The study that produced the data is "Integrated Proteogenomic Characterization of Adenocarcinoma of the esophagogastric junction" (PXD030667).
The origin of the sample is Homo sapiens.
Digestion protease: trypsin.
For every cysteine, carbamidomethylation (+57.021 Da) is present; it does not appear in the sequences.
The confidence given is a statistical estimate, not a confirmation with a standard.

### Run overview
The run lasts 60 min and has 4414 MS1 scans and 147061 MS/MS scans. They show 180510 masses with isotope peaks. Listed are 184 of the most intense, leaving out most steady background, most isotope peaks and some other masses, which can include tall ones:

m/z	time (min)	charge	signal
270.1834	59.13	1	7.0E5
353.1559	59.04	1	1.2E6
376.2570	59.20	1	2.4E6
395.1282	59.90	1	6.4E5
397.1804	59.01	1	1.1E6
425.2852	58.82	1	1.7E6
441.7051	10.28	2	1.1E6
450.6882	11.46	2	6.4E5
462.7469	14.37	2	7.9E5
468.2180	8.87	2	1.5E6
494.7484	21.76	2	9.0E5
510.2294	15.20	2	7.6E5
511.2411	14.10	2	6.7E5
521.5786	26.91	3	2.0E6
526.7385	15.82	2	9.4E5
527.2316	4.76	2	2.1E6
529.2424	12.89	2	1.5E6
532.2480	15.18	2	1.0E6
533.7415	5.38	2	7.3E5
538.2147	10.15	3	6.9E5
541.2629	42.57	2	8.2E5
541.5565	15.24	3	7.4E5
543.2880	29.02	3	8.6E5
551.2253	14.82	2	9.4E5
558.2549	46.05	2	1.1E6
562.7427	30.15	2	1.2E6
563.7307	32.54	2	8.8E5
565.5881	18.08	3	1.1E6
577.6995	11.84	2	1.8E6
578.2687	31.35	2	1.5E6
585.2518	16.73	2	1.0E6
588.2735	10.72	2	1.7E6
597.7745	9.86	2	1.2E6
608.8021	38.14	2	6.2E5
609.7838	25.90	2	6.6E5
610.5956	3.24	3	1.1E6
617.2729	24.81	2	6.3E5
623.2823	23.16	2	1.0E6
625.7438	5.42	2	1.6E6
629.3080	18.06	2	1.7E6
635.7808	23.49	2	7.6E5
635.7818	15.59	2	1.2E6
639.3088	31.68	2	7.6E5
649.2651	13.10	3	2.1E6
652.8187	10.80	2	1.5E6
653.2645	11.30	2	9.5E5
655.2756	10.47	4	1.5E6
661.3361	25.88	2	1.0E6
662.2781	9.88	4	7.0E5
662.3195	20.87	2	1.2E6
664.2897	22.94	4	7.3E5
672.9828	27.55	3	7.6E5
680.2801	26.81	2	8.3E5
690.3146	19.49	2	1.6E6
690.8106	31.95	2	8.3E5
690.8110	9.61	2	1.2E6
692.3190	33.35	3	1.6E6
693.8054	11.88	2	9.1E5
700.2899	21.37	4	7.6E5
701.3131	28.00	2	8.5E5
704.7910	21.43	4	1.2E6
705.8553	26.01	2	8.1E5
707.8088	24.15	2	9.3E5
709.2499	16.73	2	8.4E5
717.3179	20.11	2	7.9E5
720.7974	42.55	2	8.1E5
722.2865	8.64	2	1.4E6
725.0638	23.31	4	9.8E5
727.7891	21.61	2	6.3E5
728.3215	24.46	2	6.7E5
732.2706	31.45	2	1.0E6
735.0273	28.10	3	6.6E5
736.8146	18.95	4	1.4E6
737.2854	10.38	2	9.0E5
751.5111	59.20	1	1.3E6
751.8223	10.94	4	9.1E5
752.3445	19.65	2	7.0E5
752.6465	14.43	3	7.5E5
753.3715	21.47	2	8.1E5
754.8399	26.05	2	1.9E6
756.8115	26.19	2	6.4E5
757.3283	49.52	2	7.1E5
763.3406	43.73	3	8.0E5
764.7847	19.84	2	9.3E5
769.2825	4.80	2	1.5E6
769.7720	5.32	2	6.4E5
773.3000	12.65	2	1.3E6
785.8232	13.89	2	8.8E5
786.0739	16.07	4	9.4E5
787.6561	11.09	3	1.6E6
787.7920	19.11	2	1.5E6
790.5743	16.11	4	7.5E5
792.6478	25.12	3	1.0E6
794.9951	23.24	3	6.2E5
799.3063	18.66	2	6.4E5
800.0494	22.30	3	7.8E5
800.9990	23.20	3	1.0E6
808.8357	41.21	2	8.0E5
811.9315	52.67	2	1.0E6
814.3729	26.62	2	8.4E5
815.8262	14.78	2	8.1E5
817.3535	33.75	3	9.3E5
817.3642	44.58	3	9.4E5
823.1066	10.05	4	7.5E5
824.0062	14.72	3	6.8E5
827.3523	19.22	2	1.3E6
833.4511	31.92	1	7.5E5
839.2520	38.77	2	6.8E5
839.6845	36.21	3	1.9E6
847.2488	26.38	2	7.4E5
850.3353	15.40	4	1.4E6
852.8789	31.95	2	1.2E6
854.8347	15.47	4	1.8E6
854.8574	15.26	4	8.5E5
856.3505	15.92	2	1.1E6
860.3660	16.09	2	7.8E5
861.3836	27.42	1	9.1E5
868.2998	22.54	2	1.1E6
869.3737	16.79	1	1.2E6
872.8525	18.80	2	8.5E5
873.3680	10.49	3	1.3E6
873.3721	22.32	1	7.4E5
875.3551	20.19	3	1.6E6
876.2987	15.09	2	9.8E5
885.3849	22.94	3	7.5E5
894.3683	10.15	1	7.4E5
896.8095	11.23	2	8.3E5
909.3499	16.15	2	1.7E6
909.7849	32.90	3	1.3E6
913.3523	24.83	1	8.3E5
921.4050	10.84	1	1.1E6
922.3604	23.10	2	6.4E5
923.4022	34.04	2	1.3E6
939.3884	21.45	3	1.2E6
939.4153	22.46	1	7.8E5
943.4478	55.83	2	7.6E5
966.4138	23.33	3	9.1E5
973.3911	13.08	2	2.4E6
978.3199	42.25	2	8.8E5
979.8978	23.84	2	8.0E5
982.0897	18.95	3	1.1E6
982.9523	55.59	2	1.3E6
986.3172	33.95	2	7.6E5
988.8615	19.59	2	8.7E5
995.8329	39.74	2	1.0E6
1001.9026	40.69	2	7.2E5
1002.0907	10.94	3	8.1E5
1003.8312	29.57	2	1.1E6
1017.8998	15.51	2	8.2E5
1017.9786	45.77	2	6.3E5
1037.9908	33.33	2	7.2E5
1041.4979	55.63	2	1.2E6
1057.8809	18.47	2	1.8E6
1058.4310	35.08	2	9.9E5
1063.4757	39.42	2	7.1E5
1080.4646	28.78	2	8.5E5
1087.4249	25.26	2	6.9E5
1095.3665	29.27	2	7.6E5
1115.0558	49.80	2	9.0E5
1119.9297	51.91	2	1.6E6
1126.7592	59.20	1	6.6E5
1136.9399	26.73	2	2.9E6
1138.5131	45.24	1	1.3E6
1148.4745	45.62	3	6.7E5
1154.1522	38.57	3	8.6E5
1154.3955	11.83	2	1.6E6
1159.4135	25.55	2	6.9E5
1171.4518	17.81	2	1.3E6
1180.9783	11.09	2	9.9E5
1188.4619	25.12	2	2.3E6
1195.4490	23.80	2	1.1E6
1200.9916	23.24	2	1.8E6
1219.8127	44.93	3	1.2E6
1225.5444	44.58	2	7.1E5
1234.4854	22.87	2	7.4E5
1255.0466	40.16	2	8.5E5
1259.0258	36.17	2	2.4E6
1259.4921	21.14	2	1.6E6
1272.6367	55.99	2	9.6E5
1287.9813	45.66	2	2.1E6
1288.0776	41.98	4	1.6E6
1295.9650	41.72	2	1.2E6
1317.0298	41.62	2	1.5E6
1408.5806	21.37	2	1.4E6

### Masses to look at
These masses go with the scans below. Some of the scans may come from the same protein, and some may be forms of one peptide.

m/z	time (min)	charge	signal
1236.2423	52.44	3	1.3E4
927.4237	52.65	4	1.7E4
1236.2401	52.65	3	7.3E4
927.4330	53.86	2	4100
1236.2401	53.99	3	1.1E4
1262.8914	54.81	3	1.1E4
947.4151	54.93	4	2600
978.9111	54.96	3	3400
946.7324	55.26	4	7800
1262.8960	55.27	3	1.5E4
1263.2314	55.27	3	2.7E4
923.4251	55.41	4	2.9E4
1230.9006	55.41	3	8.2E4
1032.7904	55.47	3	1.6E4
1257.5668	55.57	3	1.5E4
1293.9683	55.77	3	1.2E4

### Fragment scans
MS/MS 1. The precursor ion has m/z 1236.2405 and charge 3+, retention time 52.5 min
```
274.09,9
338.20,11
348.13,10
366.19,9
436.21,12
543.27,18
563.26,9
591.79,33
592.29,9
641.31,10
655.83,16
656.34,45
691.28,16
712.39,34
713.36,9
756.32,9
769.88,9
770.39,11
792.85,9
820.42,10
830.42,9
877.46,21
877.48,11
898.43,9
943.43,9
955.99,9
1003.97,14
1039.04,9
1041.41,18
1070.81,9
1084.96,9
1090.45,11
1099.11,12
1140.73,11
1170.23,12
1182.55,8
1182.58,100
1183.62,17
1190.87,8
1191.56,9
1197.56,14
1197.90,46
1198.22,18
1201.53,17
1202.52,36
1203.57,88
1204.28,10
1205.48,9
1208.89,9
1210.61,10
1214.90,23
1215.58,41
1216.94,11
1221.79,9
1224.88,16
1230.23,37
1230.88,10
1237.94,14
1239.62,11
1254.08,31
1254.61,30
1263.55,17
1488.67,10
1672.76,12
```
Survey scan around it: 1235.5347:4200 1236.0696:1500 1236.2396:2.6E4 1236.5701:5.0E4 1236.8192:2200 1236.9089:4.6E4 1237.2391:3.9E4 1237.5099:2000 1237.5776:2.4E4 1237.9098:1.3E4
Ranking:
1. HNLFEDNM[+15.9949]ALPSESVS[+79.9663]SLTDLKPPTGSNQASPAR, probability 35%
2. HNLFEDNM[+15.9949]ALPSESVSS[+79.9663]LTDLKPPTGSNQASPAR, probability 25%
3. HNLFEDNM[+15.9949]ALPS[+79.9663]ESVSSLTDLKPPTGSNQASPAR, probability 20%
4. HNLFEDNM[+15.9949]ALPSES[+79.9663]VSSLTDLKPPTGSNQASPAR, probability 10%
Identified fragments for the first candidate:
  543.27 y(11)²⁺
  591.79 y(12)²⁺
  641.31 b(5)
  655.83 y(13)²⁺
  712.39 y(14)²⁺
  756.32 b(6)
  820.42 y(16)²⁺
  830.42 y(8)
  1003.97 y(19)²⁺
  1084.96 b(19)²⁺
  1182.58 y(12)
  1201.53 b(10)
  1203.57 precursor-H3PO4³⁺
  1214.90 precursor-CH4SO³⁺
  1230.23 precursor-H2O³⁺

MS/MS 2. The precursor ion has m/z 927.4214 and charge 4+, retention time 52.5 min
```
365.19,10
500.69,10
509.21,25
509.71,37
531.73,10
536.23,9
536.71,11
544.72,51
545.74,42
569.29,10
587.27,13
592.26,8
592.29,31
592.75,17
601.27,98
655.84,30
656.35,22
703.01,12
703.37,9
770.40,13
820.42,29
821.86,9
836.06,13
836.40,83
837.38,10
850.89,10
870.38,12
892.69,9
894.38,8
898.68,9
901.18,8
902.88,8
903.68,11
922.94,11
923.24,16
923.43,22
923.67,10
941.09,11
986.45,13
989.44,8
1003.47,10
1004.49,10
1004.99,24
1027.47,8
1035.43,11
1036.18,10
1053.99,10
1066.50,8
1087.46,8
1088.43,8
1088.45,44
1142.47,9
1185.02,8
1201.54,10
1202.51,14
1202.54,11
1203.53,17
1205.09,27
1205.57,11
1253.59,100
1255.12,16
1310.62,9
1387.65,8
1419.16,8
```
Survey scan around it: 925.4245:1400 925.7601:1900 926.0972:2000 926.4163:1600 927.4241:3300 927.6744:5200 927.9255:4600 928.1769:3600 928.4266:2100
Ranking:
1. HNLFEDNM[+15.9949]ALPSESVS[+79.9663]SLTDLKPPTGSNQASPAR, probability 20%
2. HNLFEDNM[+15.9949]ALPSESVSSLTDLKPPTGSNQAS[+79.9663]PAR, probability 20%
3. HNLFEDNM[+15.9949]ALPSES[+79.9663]VSSLTDLKPPTGSNQASPAR, probability 20%
4. HNLFEDNM[+15.9949]ALPSESVSS[+79.9663]LTDLKPPTGSNQASPAR, probability 15%
5. something else, probability 25%
Identified fragments for the first candidate:
  365.19 b(3)
  500.69 b(8)-NH3²⁺
  509.21 b(8)²⁺
  544.72 b(9)²⁺
  592.26 b(10)-H2O²⁺
  592.75 b(10)-NH3²⁺
  601.27 b(10)²⁺
  655.84 y(13)²⁺
  703.37 y(14)-H2O²⁺
  820.42 y(16)²⁺
  836.06 y(24)³⁺
  850.89 b(15)²⁺
  870.38 b(7)
  922.94 precursor-H2O⁴⁺
  1088.45 b(9)
  1142.47 b(20)²⁺
  1201.54 b(10)
  1202.54 b(10) isotope
  1253.59 y(24)²⁺
  1419.16 y(27)²⁺

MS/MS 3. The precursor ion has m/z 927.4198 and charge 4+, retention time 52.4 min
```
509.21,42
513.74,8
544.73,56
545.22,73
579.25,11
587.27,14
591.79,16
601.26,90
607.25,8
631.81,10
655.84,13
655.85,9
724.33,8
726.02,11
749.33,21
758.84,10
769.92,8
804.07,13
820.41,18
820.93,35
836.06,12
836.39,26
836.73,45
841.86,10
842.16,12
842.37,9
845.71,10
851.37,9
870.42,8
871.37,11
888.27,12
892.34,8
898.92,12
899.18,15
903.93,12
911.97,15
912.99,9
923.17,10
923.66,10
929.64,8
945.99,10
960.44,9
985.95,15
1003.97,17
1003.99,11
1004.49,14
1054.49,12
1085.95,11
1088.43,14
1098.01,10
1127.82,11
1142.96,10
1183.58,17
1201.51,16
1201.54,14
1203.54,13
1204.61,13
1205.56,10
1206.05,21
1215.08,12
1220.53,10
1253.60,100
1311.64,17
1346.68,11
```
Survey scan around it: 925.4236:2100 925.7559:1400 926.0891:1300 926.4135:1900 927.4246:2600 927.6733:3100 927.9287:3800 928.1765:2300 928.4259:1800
Ranking:
1. HNLFEDNM[+15.9949]ALPSESVS[+79.9663]SLTDLKPPTGSNQASPAR, probability 25%
2. HNLFEDNM[+15.9949]ALPSESVSS[+79.9663]LTDLKPPTGSNQASPAR, probability 20%
3. HNLFEDNM[+15.9949]ALPSES[+79.9663]VSSLTDLKPPTGSNQASPAR, probability 5%
4. something else, probability 50%
Identified fragments for the first candidate:
  509.21 b(8)²⁺
  544.73 b(9)²⁺
  591.79 y(12)²⁺
  601.26 b(10)²⁺
  655.85 y(13)²⁺
  749.33 b(13)-NH3²⁺
  820.41 y(16)²⁺
  836.06 y(24)³⁺
  836.39 y(24)³⁺ isotope
  842.37 b(22)³⁺
  870.42 y(9)-NH3
  911.97 y(18)-NH3²⁺
  923.17 precursor-NH3⁴⁺
  1003.97 y(19)²⁺
  1088.43 b(9)
  1201.54 b(10)
  1204.61 y(24)-H3PO4²⁺
  1253.60 y(24)²⁺

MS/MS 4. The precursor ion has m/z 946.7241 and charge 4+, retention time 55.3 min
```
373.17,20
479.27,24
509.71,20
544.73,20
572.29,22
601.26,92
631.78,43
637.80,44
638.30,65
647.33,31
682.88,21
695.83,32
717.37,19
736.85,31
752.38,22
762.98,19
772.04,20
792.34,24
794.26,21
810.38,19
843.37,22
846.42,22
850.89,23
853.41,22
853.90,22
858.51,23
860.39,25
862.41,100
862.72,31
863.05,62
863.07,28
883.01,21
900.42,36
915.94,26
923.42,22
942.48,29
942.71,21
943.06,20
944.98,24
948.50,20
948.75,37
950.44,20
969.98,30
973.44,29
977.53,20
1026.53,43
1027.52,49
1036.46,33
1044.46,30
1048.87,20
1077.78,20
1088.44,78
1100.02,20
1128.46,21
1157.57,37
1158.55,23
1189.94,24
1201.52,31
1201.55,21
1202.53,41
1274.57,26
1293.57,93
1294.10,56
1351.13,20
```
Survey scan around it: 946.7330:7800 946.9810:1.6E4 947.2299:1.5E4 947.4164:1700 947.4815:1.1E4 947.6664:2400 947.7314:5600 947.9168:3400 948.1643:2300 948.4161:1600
Ranking: unknown

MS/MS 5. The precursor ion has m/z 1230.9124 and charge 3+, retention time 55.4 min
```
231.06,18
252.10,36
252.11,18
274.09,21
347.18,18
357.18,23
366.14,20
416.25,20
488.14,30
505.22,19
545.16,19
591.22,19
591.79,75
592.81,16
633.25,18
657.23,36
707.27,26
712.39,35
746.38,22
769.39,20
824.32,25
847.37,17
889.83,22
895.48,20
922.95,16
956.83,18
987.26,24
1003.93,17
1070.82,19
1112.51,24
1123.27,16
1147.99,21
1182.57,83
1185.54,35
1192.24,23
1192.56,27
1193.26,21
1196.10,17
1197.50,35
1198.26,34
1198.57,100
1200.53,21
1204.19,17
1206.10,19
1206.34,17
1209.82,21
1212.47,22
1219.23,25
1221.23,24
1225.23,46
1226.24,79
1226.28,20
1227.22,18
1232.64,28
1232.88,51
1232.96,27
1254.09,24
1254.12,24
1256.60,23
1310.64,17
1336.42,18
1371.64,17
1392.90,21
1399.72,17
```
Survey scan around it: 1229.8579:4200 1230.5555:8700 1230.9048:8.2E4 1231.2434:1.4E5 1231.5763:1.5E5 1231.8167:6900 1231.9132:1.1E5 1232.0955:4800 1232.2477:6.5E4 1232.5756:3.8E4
Ranking:
1. HNLFEDNMALPS[+79.9663]ESVSSLTDLKPPTGSNQASPAR, probability 25%
2. HNLFEDNMALPSES[+79.9663]VSSLTDLKPPTGSNQASPAR, probability 15%
3. HNLFEDNMALPSESVS[+79.9663]SLTDLKPPTGSNQASPAR, probability 10%
4. HNLFEDNMALPSESVSS[+79.9663]LTDLKPPTGSNQASPAR, probability 10%
5. something else, probability 40%
Identified fragments for the first candidate:
  252.11 b(2)
  347.18 b(3)-H2O
  591.79 y(12)²⁺
  712.39 y(14)²⁺
  824.32 b(14)-H2O²⁺
  1182.57 y(12)
  1185.54 b(10)
  1198.26 precursor-H3PO4³⁺
  1206.10 b(22)-H3PO4²⁺
  1225.23 precursor-NH3³⁺

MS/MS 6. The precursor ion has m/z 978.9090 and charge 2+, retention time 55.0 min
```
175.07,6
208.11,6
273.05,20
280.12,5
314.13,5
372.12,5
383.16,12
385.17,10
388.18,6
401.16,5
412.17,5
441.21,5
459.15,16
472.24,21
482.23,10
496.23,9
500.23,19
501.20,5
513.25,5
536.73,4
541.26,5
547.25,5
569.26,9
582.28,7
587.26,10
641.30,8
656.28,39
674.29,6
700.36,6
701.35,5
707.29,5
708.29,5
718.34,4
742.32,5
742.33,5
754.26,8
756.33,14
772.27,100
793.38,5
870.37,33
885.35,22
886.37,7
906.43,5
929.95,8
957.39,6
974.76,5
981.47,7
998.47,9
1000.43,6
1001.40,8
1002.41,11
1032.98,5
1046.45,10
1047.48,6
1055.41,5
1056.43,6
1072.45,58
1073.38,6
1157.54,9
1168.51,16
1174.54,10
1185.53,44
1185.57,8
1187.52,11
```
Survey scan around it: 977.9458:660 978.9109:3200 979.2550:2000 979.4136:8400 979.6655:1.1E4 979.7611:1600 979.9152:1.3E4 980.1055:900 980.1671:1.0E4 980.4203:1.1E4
Ranking:
1. HNLFEDNMALPSESVS[+79.9663]S, probability 90%
Identified fragments:
  175.07 y(2)-H3PO4
  273.05 y(2)
  372.12 y(3)
  401.16 int. PSES
  459.15 y(4)
  500.23 int. PSESV
  501.20 b(8)²⁺
  536.73 b(9)²⁺
  641.30 b(5)
  674.29 y(7)-H3PO4
  754.26 y(7)-H2O
  756.33 b(6)
  772.27 y(7)
  870.37 b(7)
  885.35 y(8)
  1001.40 b(8)
  1055.41 b(9)-NH3
  1072.45 b(9)
  1168.51 b(10)-NH3
  1185.53 b(10)

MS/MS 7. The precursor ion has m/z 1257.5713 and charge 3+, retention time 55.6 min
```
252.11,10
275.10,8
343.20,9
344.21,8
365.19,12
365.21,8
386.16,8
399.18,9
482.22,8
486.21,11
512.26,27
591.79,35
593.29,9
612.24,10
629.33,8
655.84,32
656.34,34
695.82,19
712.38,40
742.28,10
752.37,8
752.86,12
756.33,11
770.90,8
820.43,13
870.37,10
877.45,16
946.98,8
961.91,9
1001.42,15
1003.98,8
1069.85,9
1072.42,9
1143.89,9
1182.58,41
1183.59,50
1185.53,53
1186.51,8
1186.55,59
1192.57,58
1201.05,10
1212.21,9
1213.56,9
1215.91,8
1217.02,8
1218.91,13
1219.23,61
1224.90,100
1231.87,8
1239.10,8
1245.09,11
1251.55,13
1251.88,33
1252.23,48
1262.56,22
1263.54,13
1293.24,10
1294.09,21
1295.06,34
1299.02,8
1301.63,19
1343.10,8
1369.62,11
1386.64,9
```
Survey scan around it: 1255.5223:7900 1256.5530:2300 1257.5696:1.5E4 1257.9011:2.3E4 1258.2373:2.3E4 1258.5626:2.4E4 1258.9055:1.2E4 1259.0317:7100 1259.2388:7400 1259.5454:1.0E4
Ranking:
1. HNLFEDNMALPSES[+79.9663]VS[+79.9663]SLTDLKPPTGSNQASPAR, probability 30%
2. HNLFEDNMALPSES[+79.9663]VSS[+79.9663]LTDLKPPTGSNQASPAR, probability 20%
3. HNLFEDNMALPS[+79.9663]ESVS[+79.9663]SLTDLKPPTGSNQASPAR, probability 10%
4. HNLFEDNMALPSESVS[+79.9663]S[+79.9663]LTDLKPPTGSNQASPAR, probability 10%
5. something else, probability 30%
Identified fragments for the first candidate:
  252.11 b(2)
  343.20 y(3)
  512.26 b(4)
  591.79 y(12)²⁺
  629.33 y(6)
  655.84 y(13)²⁺
  656.34 y(13)²⁺ isotope
  712.38 y(14)²⁺
  756.33 b(6)
  820.43 y(16)²⁺
  870.37 b(7)
  1001.42 b(8)
  1003.98 y(19)²⁺
  1182.58 y(12)
  1183.59 y(12) isotope
  1185.53 b(10)
  1224.90 precursor-H3PO4³⁺
  1251.55 precursor-H2O³⁺
  1251.88 precursor-NH3³⁺
  1295.06 b(22)²⁺
  1343.10 b(24)-H3PO4²⁺
  1369.62 b(12)

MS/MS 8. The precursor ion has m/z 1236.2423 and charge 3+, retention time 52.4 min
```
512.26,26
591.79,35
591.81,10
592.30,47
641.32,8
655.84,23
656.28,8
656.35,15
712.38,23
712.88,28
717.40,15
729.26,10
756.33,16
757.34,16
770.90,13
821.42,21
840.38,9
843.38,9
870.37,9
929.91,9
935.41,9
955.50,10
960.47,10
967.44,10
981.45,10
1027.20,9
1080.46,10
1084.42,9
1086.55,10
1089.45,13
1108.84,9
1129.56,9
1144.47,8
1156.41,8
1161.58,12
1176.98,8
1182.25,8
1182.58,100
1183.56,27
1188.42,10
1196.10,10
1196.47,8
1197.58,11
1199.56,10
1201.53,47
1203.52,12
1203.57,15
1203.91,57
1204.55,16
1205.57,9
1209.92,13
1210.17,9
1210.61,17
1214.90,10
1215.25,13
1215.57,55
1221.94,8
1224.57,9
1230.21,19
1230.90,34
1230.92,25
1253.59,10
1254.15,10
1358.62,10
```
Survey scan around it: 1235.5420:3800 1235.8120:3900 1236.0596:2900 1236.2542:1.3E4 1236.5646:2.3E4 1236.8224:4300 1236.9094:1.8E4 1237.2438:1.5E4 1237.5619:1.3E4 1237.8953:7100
Ranking:
1. HNLFEDNM[+15.9949]ALPSES[+79.9663]VSSLTDLKPPTGSNQASPAR, probability 15%
2. HNLFEDNM[+15.9949]ALPS[+79.9663]ESVSSLTDLKPPTGSNQASPAR, probability 15%
3. HNLFEDNM[+15.9949]ALPSESVSS[+79.9663]LTDLKPPTGSNQASPAR, probability 15%
4. HNLFEDNM[+15.9949]ALPSESVS[+79.9663]SLTDLKPPTGSNQASPAR, probability 10%
5. something else, probability 45%
Identified fragments for the first candidate:
  512.26 b(4)
  591.79 y(12)²⁺
  641.32 b(5)
  655.84 y(13)²⁺
  712.38 y(14)²⁺
  712.88 y(14)²⁺ isotope
  756.33 b(6)
  870.37 b(7)
  955.50 y(19)-NH3²⁺
  1182.58 y(12)
  1201.53 b(10)
  1203.57 precursor-H3PO4³⁺
  1203.91 precursor-H3PO4³⁺ isotope
  1214.90 precursor-CH4SO³⁺
  1230.21 precursor-H2O³⁺
  1253.59 y(24)²⁺

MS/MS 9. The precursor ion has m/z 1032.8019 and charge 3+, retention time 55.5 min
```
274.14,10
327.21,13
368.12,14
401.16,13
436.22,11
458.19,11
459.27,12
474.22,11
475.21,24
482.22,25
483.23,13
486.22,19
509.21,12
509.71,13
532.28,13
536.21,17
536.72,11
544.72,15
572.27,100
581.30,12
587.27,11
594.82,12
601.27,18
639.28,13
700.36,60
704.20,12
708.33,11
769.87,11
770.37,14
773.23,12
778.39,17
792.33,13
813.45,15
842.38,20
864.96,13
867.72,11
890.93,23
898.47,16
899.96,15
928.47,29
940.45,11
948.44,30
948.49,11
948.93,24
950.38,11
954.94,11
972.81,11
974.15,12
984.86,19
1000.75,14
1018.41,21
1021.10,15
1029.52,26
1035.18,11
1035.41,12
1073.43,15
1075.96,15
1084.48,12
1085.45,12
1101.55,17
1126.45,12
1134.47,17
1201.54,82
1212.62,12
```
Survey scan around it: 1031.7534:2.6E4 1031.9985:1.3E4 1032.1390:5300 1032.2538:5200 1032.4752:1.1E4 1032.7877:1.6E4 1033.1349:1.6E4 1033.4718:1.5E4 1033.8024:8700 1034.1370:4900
Ranking:
1. HNLFEDNM[+15.9949]ALPSES[+79.9663]VSSLTDLKPPTGSN, probability 35%
2. HNLFEDNM[+15.9949]ALPSESVS[+79.9663]SLTDLKPPTGSN, probability 25%
3. HNLFEDNM[+15.9949]ALPSESVSS[+79.9663]LTDLKPPTGSN, probability 20%
4. HNLFEDNM[+15.9949]ALPS[+79.9663]ESVSSLTDLKPPTGSN, probability 10%
Identified fragments for the first candidate:
  274.14 int. VSS
  458.19 y(5)-NH3
  475.21 y(5)
  509.21 b(8)²⁺
  509.71 b(8)²⁺ isotope
  536.21 b(9)-NH3²⁺
  544.72 b(9)²⁺
  572.27 y(6)
  601.27 b(10)²⁺
  700.36 y(7)
  792.33 b(14)-H3PO4²⁺
  813.45 y(8)
  928.47 y(9)
  948.44 y(18)²⁺
  1029.52 y(10)
  1075.96 b(19)-H2O²⁺
  1201.54 b(10)
  1212.62 y(12)-NH3

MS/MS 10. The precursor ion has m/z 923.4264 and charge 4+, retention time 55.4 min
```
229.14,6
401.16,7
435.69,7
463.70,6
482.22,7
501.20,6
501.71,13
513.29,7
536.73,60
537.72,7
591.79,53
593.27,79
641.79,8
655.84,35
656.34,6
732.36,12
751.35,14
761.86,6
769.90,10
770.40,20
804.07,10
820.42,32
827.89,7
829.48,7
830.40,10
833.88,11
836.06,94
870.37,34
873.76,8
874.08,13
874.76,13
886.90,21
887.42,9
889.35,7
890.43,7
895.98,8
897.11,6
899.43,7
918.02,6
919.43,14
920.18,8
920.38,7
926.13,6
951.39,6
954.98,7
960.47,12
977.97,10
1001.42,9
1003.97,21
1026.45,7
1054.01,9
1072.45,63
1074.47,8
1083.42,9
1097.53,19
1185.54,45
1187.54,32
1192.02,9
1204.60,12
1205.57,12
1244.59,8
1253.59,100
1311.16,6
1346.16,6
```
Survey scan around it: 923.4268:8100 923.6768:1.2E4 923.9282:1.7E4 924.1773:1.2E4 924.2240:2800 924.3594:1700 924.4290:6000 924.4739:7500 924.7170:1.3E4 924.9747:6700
Relative to scan 6, the neutral mass is about 1733.87 Da heavier. Recurring here: that scan's b(7), b(8), b(8)²⁺, b(9), b(9)²⁺ and b(10).
Ranking:
1. HNLFEDNMALPSESVSS[+79.9663]LTDLKPPTGSNQASPAR, probability 55%
2. HNLFEDNMALPSESVS[+79.9663]SLTDLKPPTGSNQASPAR, probability 30%
3. HNLFEDNMALPSES[+79.9663]VSSLTDLKPPTGSNQASPAR, probability 5%
4. something else, probability 10%
Identified fragments for the first candidate:
  401.16 int. PSES
  435.69 b(7)²⁺
  501.20 b(8)²⁺
  536.73 b(9)²⁺
  591.79 y(12)²⁺
  593.27 b(10)²⁺
  641.79 b(11)²⁺
  655.84 y(13)²⁺
  769.90 y(15)²⁺
  820.42 y(16)²⁺
  830.40 y(8)
  833.88 b(15)-H2O²⁺
  836.06 y(24)³⁺
  870.37 b(7)
  873.76 y(25)³⁺
  887.42 y(9)
  954.98 y(19)-H3PO4²⁺
  960.47 y(18)²⁺
  1001.42 b(8)
  1003.97 y(19)²⁺
  1026.45 b(18)²⁺
  1072.45 b(9)
  1185.54 b(10)
  1204.60 y(24)-H3PO4²⁺
  1244.59 y(24)-H2O²⁺
  1253.59 y(24)²⁺

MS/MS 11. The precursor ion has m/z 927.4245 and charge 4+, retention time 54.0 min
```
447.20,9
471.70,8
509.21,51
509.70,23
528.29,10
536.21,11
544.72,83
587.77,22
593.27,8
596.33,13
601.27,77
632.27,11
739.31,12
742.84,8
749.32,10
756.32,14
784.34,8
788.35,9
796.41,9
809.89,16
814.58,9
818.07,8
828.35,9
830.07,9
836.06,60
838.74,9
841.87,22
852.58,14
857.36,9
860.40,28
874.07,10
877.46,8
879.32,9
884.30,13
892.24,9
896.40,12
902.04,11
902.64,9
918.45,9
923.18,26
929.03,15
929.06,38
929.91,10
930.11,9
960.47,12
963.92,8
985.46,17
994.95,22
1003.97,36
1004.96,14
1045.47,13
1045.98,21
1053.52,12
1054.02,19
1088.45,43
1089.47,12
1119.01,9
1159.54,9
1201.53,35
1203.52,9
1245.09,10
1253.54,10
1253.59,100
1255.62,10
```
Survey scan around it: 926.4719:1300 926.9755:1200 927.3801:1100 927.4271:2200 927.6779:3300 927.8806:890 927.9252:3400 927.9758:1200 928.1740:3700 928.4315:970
Ranking:
1. HNLFEDNM[+15.9949]ALPSESVSSLTDLKPPTGSNQAS[+79.9663]PAR, probability 85%
2. something else, probability 15%
Identified fragments:
  509.21 b(8)²⁺
  536.21 b(9)-NH3²⁺
  544.72 b(9)²⁺
  601.27 b(10)²⁺
  739.31 b(6)-NH3
  749.32 b(13)-NH3²⁺
  756.32 b(6)
  809.89 y(15)²⁺
  836.06 y(24)³⁺
  841.87 b(15)-H2O²⁺
  860.40 y(16)²⁺
  923.18 precursor-NH3⁴⁺
  960.47 y(18)²⁺
  985.46 b(18)-H2O²⁺
  1003.97 y(19)²⁺
  1053.52 y(20)²⁺
  1054.02 y(20)²⁺ isotope
  1088.45 b(9)
  1201.53 b(10)
  1245.09 y(24)-NH3²⁺
  1253.59 y(24)²⁺

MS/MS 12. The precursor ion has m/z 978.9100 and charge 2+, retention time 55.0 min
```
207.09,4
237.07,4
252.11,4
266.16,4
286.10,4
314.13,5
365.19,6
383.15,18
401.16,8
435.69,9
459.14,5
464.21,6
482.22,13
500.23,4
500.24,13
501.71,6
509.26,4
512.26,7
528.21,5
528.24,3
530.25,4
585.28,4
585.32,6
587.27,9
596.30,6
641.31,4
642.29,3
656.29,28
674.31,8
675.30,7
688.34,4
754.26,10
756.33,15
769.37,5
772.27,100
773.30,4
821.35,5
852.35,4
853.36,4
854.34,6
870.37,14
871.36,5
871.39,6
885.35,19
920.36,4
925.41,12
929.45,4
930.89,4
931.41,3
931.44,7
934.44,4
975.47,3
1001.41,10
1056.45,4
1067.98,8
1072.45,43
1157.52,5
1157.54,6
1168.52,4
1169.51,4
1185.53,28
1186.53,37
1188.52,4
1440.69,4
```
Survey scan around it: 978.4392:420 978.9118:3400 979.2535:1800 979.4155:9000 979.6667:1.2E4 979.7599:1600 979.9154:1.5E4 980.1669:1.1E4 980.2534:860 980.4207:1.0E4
Same precursor as scan 6 and at about the same time. A modification may sit on another residue here, which would move the fragments between the two sites. Shared peaks include scan 6's b(6), b(7), b(8), b(9), b(10), y(4), y(7) and y(8).
Ranking:
1. HNLFEDNMALPSES[+79.9663]VSS, probability 55%
2. HNLFEDNMALPSESVS[+79.9663]S, probability 35%
3. HNLFEDNMALPSESVSS[+79.9663], probability 10%
Identified fragments for the first candidate:
  252.11 b(2)
  314.13 int. PSE
  365.19 b(3)
  459.14 y(4)
  512.26 b(4)
  528.21 b(9)-NH3²⁺
  641.31 b(5)
  754.26 y(7)-H2O
  756.33 b(6)
  772.27 y(7)
  852.35 b(7)-H2O
  853.36 b(7)-NH3
  870.37 b(7)
  885.35 y(8)
  1001.41 b(8)
  1072.45 b(9)
  1157.54 a(10)
  1168.52 b(10)-NH3
  1185.53 b(10)
  1186.53 b(10) isotope

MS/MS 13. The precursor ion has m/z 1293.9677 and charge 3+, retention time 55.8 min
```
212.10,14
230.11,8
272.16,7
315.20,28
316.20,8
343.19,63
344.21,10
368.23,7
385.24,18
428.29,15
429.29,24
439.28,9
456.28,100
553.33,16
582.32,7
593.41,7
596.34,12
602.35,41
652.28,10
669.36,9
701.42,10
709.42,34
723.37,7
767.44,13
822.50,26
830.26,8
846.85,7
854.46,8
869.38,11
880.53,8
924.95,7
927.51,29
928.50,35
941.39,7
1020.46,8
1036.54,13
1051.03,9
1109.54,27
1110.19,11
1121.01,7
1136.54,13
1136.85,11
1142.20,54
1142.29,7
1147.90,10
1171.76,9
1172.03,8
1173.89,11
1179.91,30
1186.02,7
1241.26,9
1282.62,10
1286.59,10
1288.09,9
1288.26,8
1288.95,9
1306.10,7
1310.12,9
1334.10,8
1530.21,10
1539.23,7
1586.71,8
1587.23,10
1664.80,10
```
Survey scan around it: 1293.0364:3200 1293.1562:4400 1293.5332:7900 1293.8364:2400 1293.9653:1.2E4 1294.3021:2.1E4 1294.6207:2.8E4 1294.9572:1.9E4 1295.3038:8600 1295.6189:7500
Ranking:
1. ASAILPGVLGSETLSNEVFQES[+79.9663]EEEKQPEVPSSLAK, probability 75%
2. ASAILPGVLGSETLS[+79.9663]NEVFQESEEEKQPEVPSSLAK, probability 5%
3. something else, probability 20%
Identified fragments for the first candidate:
  212.10 b(3)-H2O
  230.11 b(3)
  272.16 int. SAI
  343.19 b(4)
  385.24 int. SAIL
  428.29 a(5)
  456.28 b(5)
  553.33 b(6)
  602.35 y(6)
  701.42 y(7)
  709.42 b(8)
  822.50 b(9)
  869.38 y(15)²⁺
  927.51 y(9)
  1121.01 y(19)²⁺
  1136.54 y(20)-H3PO4²⁺
  1288.26 precursor-NH3³⁺
  1334.10 y(23)-NH3²⁺

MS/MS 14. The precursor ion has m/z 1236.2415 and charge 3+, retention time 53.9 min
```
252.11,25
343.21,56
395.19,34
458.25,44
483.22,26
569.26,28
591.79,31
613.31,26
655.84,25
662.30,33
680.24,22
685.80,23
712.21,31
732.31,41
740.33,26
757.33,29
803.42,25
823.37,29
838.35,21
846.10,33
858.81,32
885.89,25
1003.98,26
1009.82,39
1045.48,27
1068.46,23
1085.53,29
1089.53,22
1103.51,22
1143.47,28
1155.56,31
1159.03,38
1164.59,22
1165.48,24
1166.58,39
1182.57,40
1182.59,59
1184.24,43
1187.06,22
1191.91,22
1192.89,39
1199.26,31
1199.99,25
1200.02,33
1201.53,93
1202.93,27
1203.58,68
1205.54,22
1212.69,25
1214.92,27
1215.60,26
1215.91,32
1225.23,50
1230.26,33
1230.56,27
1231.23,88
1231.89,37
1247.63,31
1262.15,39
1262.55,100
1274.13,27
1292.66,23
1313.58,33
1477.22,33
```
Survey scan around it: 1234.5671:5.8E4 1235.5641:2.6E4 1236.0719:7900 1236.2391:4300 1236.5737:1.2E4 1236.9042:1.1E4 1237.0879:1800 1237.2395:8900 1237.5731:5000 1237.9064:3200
Ranking:
1. HNLFEDNM[+15.9949]ALPSESVSSLTDLKPPTGSNQAS[+79.9663]PAR, probability 20%
2. HNLFEDNM[+15.9949]ALPSESVS[+79.9663]SLTDLKPPTGSNQASPAR, probability 10%
3. HNLFEDNM[+15.9949]ALPSESVSS[+79.9663]LTDLKPPTGSNQASPAR, probability 10%
4. HNLFEDNM[+15.9949]ALPS[+79.9663]ESVSSLTDLKPPTGSNQASPAR, probability 5%
5. something else, probability 55%
Identified fragments for the first candidate:
  252.11 b(2)
  343.21 y(3)
  885.89 b(16)-NH3²⁺
  1003.98 y(19)²⁺
  1159.03 b(21)²⁺
  1201.53 b(10)
  1203.58 precursor-H3PO4³⁺
  1230.56 precursor-NH3³⁺
  1262.55 y(12)
  1292.66 y(13)-H3PO4

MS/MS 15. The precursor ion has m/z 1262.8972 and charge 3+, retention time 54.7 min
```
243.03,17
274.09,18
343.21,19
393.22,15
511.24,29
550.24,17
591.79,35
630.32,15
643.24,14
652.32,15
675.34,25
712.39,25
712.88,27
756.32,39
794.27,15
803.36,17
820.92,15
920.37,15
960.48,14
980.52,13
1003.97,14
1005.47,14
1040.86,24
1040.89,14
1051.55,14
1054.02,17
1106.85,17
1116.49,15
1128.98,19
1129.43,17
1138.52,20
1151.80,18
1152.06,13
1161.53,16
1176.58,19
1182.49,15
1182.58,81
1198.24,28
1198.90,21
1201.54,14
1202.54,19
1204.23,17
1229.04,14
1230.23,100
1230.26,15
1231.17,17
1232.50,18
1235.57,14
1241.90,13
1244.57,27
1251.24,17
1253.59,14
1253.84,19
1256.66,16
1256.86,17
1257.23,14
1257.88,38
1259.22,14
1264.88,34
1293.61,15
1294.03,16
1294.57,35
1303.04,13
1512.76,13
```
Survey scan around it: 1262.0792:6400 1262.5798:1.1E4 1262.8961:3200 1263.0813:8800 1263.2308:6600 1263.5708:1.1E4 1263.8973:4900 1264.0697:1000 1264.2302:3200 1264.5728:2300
Ranking:
1. HNLFEDNM[+15.9949]ALPS[+79.9663]ESVS[+79.9663]SLTDLKPPTGSNQASPAR, probability 15%
2. HNLFEDNM[+15.9949]ALPS[+79.9663]ESVSS[+79.9663]LTDLKPPTGSNQASPAR, probability 10%
3. HNLFEDNM[+15.9949]ALPSES[+79.9663]VSS[+79.9663]LTDLKPPTGSNQASPAR, probability 5%
4. HNLFEDNM[+15.9949]ALPSES[+79.9663]VS[+79.9663]SLTDLKPPTGSNQASPAR, probability 5%
5. something else, probability 65%
Identified fragments for the first candidate:
  343.21 y(3)
  591.79 y(12)²⁺
  712.39 y(14)²⁺
  756.32 b(6)
  1003.97 y(19)²⁺
  1161.53 y(22)²⁺
  1182.58 y(12)
  1201.54 b(10)
  1202.54 b(10) isotope
  1230.23 precursor-H3PO4³⁺
  1244.57 y(24)-H3PO4²⁺
  1256.86 precursor-H2O³⁺
  1257.23 precursor-NH3³⁺
  1294.03 b(22)-H2O²⁺
  1303.04 b(22)²⁺

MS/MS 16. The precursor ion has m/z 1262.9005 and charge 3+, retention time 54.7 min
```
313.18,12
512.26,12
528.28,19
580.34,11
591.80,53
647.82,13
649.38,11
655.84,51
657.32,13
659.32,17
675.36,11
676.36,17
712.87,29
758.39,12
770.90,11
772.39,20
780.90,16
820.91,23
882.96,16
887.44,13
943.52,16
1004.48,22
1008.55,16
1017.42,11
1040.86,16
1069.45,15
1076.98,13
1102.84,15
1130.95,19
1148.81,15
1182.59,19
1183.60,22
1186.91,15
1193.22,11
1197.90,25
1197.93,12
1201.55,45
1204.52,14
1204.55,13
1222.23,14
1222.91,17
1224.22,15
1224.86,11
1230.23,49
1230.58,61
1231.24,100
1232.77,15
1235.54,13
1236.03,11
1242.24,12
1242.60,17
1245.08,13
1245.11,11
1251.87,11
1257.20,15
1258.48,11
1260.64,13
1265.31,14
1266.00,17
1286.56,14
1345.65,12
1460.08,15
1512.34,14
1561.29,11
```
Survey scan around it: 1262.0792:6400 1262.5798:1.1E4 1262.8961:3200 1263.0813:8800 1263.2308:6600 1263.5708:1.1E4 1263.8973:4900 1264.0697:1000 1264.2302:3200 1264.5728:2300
Ranking:
1. HNLFEDNM[+15.9949]ALPS[+79.9663]ESVS[+79.9663]SLTDLKPPTGSNQASPAR, probability 10%
2. HNLFEDNM[+15.9949]ALPS[+79.9663]ES[+79.9663]VSSLTDLKPPTGSNQASPAR, probability 10%
3. HNLFEDNM[+15.9949]ALPS[+79.9663]ESVSS[+79.9663]LTDLKPPTGSNQASPAR, probability 10%
4. HNLFEDNM[+15.9949]ALPSES[+79.9663]VSS[+79.9663]LTDLKPPTGSNQASPAR, probability 5%
5. something else, probability 65%
Identified fragments for the first candidate:
  512.26 b(4)
  591.80 y(12)²⁺
  655.84 y(13)²⁺
  887.44 y(9)
  1017.42 b(8)
  1182.59 y(12)
  1201.55 b(10)
  1230.23 precursor-H3PO4³⁺
  1236.03 y(23)-H2O²⁺
  1257.20 precursor-NH3³⁺

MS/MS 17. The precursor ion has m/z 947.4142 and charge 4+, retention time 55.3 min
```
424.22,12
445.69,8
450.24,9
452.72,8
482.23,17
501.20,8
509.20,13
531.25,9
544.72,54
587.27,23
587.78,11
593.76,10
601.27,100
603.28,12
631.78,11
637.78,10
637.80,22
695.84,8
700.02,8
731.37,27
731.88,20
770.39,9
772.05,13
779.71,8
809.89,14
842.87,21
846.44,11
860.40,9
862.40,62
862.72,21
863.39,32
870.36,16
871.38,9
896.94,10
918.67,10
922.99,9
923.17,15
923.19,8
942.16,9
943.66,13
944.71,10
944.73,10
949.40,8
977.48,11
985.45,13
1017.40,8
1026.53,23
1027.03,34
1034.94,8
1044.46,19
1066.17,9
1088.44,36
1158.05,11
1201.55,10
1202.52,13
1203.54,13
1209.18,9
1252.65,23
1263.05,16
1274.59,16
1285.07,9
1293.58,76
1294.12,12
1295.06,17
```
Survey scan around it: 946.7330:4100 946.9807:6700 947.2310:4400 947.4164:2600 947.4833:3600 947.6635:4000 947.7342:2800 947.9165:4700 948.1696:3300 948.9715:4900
Ranking:
1. HNLFEDNM[+15.9949]ALPSES[+79.9663]VSSLTDLKPPTGSNQAS[+79.9663]PAR, probability 20%
2. HNLFEDNM[+15.9949]ALPSESVS[+79.9663]SLTDLKPPTGSNQAS[+79.9663]PAR, probability 20%
3. HNLFEDNM[+15.9949]ALPSESVSS[+79.9663]LTDLKPPTGSNQAS[+79.9663]PAR, probability 10%
4. HNLFEDNM[+15.9949]ALPS[+79.9663]ESVSSLTDLKPPTGSNQAS[+79.9663]PAR, probability 5%
5. something else, probability 45%
Identified fragments for the first candidate:
  509.20 b(8)²⁺
  544.72 b(9)²⁺
  601.27 b(10)²⁺
  631.78 y(12)²⁺
  809.89 y(15)²⁺
  860.40 y(16)²⁺
  862.72 y(24)³⁺
  870.36 b(7)
  949.40 y(9)-H2O
  985.45 b(18)-H3PO4²⁺
  1017.40 b(8)
  1088.44 b(9)
  1201.55 b(10)
  1263.05 b(22)²⁺
  1285.07 y(24)-NH3²⁺
  1293.58 y(24)²⁺

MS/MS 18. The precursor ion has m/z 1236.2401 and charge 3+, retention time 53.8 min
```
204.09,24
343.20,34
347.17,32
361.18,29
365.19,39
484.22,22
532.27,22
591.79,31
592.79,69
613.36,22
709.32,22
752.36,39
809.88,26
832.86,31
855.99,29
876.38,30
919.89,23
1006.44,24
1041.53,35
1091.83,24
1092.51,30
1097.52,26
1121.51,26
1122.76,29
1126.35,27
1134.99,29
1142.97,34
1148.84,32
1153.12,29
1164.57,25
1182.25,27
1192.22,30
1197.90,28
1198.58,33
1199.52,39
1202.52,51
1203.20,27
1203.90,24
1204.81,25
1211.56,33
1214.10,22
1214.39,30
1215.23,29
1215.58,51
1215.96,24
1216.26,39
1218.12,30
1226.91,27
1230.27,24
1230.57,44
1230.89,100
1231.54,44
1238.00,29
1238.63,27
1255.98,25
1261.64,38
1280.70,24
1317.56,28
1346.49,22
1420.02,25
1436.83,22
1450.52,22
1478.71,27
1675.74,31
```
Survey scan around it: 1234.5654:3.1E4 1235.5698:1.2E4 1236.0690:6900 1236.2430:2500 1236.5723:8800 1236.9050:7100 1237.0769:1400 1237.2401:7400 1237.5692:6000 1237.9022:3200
Ranking:
1. HNLFEDNM[+15.9949]ALPSESVSSLTDLKPPTGSNQAS[+79.9663]PAR, probability 40%
2. HNLFEDNM[+15.9949]ALPSESVSSLTDLKPPTGS[+79.9663]NQASPAR, probability 5%
3. HNLFEDNM[+15.9949]ALPS[+79.9663]ESVSSLTDLKPPTGSNQASPAR, probability 5%
4. something else, probability 50%
Identified fragments for the first candidate:
  365.19 b(3)
  752.36 y(14)²⁺
  809.88 y(15)²⁺
  1164.57 y(12)-H3PO4
  1214.10 b(22)-H2O²⁺
  1230.57 precursor-NH3³⁺

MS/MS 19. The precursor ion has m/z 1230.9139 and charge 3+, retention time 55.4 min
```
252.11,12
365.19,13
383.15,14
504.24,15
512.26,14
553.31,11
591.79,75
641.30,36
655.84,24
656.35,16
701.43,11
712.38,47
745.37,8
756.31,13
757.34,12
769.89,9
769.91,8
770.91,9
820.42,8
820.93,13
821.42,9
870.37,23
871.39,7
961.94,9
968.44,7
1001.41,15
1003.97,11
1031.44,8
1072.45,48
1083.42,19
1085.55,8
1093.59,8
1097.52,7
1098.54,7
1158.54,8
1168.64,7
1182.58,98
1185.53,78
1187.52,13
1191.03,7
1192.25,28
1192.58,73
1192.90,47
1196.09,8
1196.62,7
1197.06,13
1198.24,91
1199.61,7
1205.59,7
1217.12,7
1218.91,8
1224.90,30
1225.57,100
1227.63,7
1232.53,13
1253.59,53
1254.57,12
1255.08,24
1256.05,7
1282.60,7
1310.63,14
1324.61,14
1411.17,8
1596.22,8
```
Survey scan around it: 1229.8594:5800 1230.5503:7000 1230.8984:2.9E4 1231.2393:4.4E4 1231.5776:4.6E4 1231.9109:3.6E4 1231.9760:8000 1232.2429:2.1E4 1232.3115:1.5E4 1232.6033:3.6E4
Ranking:
1. HNLFEDNMALPSES[+79.9663]VSSLTDLKPPTGSNQASPAR, probability 30%
2. HNLFEDNMALPSESVS[+79.9663]SLTDLKPPTGSNQASPAR, probability 25%
3. HNLFEDNMALPS[+79.9663]ESVSSLTDLKPPTGSNQASPAR, probability 15%
4. HNLFEDNMALPSESVSS[+79.9663]LTDLKPPTGSNQASPAR, probability 15%
Identified fragments for the first candidate:
  252.11 b(2)
  365.19 b(3)
  512.26 b(4)
  591.79 y(12)²⁺
  641.30 b(5)
  655.84 y(13)²⁺
  712.38 y(14)²⁺
  769.89 y(15)²⁺
  820.42 y(16)²⁺
  870.37 b(7)
  1001.41 b(8)
  1072.45 b(9)
  1085.55 y(11)
  1182.58 y(12)
  1185.53 b(10)
  1191.03 b(21)²⁺
  1198.24 precursor-H3PO4³⁺
  1224.90 precursor-H2O³⁺
  1253.59 y(24)²⁺
  1255.08 b(22)²⁺
  1282.60 b(11)
  1411.17 y(27)²⁺

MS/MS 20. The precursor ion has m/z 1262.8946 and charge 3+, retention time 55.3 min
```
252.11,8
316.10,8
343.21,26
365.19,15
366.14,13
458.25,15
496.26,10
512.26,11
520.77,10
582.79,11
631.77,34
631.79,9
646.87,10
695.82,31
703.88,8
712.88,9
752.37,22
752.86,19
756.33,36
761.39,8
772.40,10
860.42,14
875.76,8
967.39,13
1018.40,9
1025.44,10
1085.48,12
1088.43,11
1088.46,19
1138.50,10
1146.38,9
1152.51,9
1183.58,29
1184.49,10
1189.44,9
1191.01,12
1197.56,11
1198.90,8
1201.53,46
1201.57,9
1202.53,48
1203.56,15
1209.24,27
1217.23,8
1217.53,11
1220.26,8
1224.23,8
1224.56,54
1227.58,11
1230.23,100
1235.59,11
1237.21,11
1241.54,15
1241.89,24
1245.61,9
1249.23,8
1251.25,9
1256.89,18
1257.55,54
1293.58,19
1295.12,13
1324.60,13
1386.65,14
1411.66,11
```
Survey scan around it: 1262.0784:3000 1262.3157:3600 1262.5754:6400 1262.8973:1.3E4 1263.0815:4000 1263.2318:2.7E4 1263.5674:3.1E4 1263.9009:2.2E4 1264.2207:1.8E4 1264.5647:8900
Ranking:
1. HNLFEDNM[+15.9949]ALPSES[+79.9663]VSSLTDLKPPTGSNQAS[+79.9663]PAR, probability 25%
2. HNLFEDNM[+15.9949]ALPSESVS[+79.9663]SLTDLKPPTGSNQAS[+79.9663]PAR, probability 20%
3. HNLFEDNM[+15.9949]ALPS[+79.9663]ESVSSLTDLKPPTGSNQAS[+79.9663]PAR, probability 15%
4. HNLFEDNM[+15.9949]ALPSESVSS[+79.9663]LTDLKPPTGSNQAS[+79.9663]PAR, probability 15%
5. something else, probability 25%
Identified fragments for the first candidate:
  252.11 b(2)
  343.21 y(3)
  365.19 b(3)
  512.26 b(4)
  582.79 y(12)-H3PO4²⁺
  631.77 y(12)²⁺
  695.82 y(13)²⁺
  752.37 y(14)²⁺
  756.33 b(6)
  860.42 y(16)²⁺
  967.39 y(9)
  1025.44 b(18)-H2O²⁺
  1088.46 b(9)
  1184.49 b(10)-NH3
  1201.53 b(10)
  1202.53 b(10) isotope
  1230.23 precursor-H3PO4³⁺
  1256.89 precursor-H2O³⁺
  1293.58 y(24)²⁺

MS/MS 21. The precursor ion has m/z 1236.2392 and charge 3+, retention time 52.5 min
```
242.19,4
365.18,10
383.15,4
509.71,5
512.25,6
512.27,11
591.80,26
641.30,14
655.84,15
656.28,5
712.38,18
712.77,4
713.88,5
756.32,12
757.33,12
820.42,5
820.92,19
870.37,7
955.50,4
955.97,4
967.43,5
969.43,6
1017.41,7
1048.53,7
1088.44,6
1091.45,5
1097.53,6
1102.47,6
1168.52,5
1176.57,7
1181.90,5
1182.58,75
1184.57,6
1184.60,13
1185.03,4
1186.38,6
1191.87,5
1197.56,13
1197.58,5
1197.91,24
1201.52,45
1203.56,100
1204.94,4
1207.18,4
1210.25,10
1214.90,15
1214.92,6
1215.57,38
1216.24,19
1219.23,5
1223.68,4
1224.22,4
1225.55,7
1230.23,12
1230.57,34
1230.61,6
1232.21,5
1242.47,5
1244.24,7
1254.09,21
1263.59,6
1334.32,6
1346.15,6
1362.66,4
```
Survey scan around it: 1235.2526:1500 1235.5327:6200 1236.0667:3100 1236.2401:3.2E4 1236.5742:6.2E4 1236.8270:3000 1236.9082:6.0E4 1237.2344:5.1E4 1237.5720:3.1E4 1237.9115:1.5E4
Ranking:
1. HNLFEDNM[+15.9949]ALPS[+79.9663]ESVSSLTDLKPPTGSNQASPAR, probability 30%
2. HNLFEDNM[+15.9949]ALPSES[+79.9663]VSSLTDLKPPTGSNQASPAR, probability 25%
3. HNLFEDNM[+15.9949]ALPSESVS[+79.9663]SLTDLKPPTGSNQASPAR, probability 20%
4. HNLFEDNM[+15.9949]ALPSESVSS[+79.9663]LTDLKPPTGSNQASPAR, probability 15%
Identified fragments for the first candidate:
  242.19 int. LK
  512.27 b(4)
  591.80 y(12)²⁺
  641.30 b(5)
  655.84 y(13)²⁺
  712.38 y(14)²⁺
  756.32 b(6)
  820.42 y(16)²⁺
  870.37 b(7)
  955.50 y(19)-NH3²⁺
  1017.41 b(8)
  1048.53 y(21)-NH3²⁺
  1088.44 b(9)
  1182.58 y(12)
  1201.52 b(10)
  1203.56 precursor-H3PO4³⁺
  1214.90 precursor-CH4SO³⁺
  1230.23 precursor-H2O³⁺
  1230.57 precursor-NH3³⁺

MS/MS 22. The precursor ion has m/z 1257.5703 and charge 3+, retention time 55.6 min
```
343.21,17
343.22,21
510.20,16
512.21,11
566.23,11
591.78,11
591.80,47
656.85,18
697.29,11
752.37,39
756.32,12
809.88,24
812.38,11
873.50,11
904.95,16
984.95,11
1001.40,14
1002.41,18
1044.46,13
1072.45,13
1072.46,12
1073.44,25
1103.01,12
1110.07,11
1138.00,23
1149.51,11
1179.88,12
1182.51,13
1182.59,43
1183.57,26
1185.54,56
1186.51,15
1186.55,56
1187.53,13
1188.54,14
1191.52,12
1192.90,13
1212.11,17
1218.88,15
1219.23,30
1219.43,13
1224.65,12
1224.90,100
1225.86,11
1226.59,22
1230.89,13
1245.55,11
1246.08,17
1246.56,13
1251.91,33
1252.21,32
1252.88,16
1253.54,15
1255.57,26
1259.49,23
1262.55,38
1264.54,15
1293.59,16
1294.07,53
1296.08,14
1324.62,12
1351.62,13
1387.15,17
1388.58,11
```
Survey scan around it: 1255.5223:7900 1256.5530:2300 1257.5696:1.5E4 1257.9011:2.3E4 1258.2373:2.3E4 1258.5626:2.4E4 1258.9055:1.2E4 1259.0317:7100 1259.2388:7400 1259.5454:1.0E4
Ranking:
1. HNLFEDNMALPS[+79.9663]ESVSSLTDLKPPTGSNQAS[+79.9663]PAR, probability 10%
2. HNLFEDNMALPSES[+79.9663]VSSLTDLKPPTGSNQAS[+79.9663]PAR, probability 10%
3. HNLFEDNMALPS[+79.9663]ESVSS[+79.9663]LTDLKPPTGSNQASPAR, probability 5%
4. HNLFEDNMALPS[+79.9663]ESVS[+79.9663]SLTDLKPPTGSNQASPAR, probability 5%
5. something else, probability 70%
Identified fragments for the first candidate:
  343.21 y(3)
  510.20 y(4)
  752.37 y(14)²⁺
  756.32 b(6)
  809.88 y(15)²⁺
  1001.40 b(8)
  1002.41 b(8) isotope
  1072.45 b(9)
  1182.51 b(21)-NH3²⁺
  1185.54 b(10)
  1224.90 precursor-H3PO4³⁺
  1246.08 b(22)-H2O²⁺
  1246.56 b(22)-NH3²⁺
  1251.91 precursor-NH3³⁺
  1262.55 y(12)
  1293.59 y(24)²⁺
  1351.62 b(12)-H3PO4

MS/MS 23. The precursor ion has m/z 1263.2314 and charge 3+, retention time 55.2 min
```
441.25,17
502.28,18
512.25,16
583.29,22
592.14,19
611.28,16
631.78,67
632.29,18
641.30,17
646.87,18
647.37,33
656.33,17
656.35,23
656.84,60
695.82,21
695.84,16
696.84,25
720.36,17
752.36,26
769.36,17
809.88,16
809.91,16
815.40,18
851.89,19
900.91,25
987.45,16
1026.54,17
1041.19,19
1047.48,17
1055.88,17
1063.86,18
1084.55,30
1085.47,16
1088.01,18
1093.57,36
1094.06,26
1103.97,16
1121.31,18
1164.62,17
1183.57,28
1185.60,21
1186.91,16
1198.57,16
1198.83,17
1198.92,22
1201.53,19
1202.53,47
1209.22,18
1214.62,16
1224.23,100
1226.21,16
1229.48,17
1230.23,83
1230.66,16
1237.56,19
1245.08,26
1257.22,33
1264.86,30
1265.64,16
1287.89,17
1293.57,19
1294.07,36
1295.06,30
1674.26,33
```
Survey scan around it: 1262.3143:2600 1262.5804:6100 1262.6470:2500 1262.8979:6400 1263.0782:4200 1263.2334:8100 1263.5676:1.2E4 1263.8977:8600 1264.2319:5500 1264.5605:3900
Ranking:
1. HNLFEDNM[+15.9949]ALPSES[+79.9663]VSSLTDLKPPTGSNQAS[+79.9663]PAR at M+1, probability 15%
2. HNLFEDNM[+15.9949]ALPSESVS[+79.9663]SLTDLKPPTGSNQAS[+79.9663]PAR at M+1, probability 10%
3. HNLFEDNM[+15.9949]ALPSESVSS[+79.9663]LTDLKPPTGSNQAS[+79.9663]PAR at M+1, probability 10%
4. HNLFEDNM[+15.9949]ALPS[+79.9663]ESVSSLTDLKPPTGSNQAS[+79.9663]PAR at M+1, probability 5%
5. something else, probability 60%
Identified fragments for the first candidate:
  512.25 b(4)
  631.78 y(12)²⁺
  641.30 b(5)
  695.82 y(13)²⁺
  752.36 y(14)²⁺
  809.88 y(15)²⁺
  851.89 y(16)-NH3²⁺
  1088.01 y(21)-H3PO4²⁺
  1201.53 b(10)
  1202.53 b(10) isotope
  1230.23 precursor-H3PO4³⁺
  1257.22 precursor-NH3³⁺
  1293.57 y(24)²⁺
  1294.07 y(24)²⁺ isotope

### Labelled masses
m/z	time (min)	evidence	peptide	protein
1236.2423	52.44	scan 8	HNLFEDNM[+15.9949]ALPSES[+79.9663]VSSLTDLKPPTGSNQASPAR (only a guess)	NIBAN1, if the peptide is right
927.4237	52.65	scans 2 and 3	HNLFEDNM[+15.9949]ALPSESVS[+79.9663]SLTDLKPPTGSNQASPAR (only a guess)	NIBAN1, if the peptide is right
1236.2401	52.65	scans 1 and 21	HNLFEDNM[+15.9949]ALPSESVS[+79.9663]SLTDLKPPTGSNQASPAR (site uncertain)	NIBAN1
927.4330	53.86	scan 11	HNLFEDNM[+15.9949]ALPSESVSSLTDLKPPTGSNQAS[+79.9663]PAR	NIBAN1
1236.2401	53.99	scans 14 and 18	HNLFEDNM[+15.9949]ALPSESVSSLTDLKPPTGSNQAS[+79.9663]PAR (only a guess)	NIBAN1, if the peptide is right
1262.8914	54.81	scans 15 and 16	HNLFEDNM[+15.9949]ALPS[+79.9663]ESVS[+79.9663]SLTDLKPPTGSNQASPAR (only a guess)	NIBAN1, if the peptide is right
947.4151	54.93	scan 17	HNLFEDNM[+15.9949]ALPSES[+79.9663]VSSLTDLKPPTGSNQAS[+79.9663]PAR (only a guess)	NIBAN1, if the peptide is right
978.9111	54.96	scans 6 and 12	HNLFEDNMALPSESVS[+79.9663]S	NIBAN1
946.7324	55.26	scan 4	unassigned	-
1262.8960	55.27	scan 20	HNLFEDNM[+15.9949]ALPSES[+79.9663]VSSLTDLKPPTGSNQAS[+79.9663]PAR (only a guess)	NIBAN1, if the peptide is right
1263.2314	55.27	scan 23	HNLFEDNM[+15.9949]ALPSES[+79.9663]VSSLTDLKPPTGSNQAS[+79.9663]PAR at M+1 (only a guess)	NIBAN1, if the peptide is right
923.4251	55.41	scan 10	HNLFEDNMALPSESVSS[+79.9663]LTDLKPPTGSNQASPAR (site uncertain)	NIBAN1
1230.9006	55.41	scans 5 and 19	HNLFEDNMALPSES[+79.9663]VSSLTDLKPPTGSNQASPAR (site uncertain)	NIBAN1
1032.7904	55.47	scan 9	HNLFEDNM[+15.9949]ALPSES[+79.9663]VSSLTDLKPPTGSN (site uncertain)	NIBAN1
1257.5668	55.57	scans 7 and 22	HNLFEDNMALPSES[+79.9663]VS[+79.9663]SLTDLKPPTGSNQASPAR (only a guess)	NIBAN1, if the peptide is right
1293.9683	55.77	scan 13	ASAILPGVLGSETLSNEVFQES[+79.9663]EEEKQPEVPSSLAK (uncertain)	NIBAN1, if the peptide is right

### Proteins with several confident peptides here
- Scans 1, 6, 9, 10, 11, 12, 19 and 21: 3 peptides of Protein Niban 1 (NIBAN1, Q9BZQ8). These scans cover residues 566-599 of its 928 residues. Scans 2, 3, 5, 7, 8, 13, 14, 15, 16, 17, 18, 20, 22 and 23 may belong here too.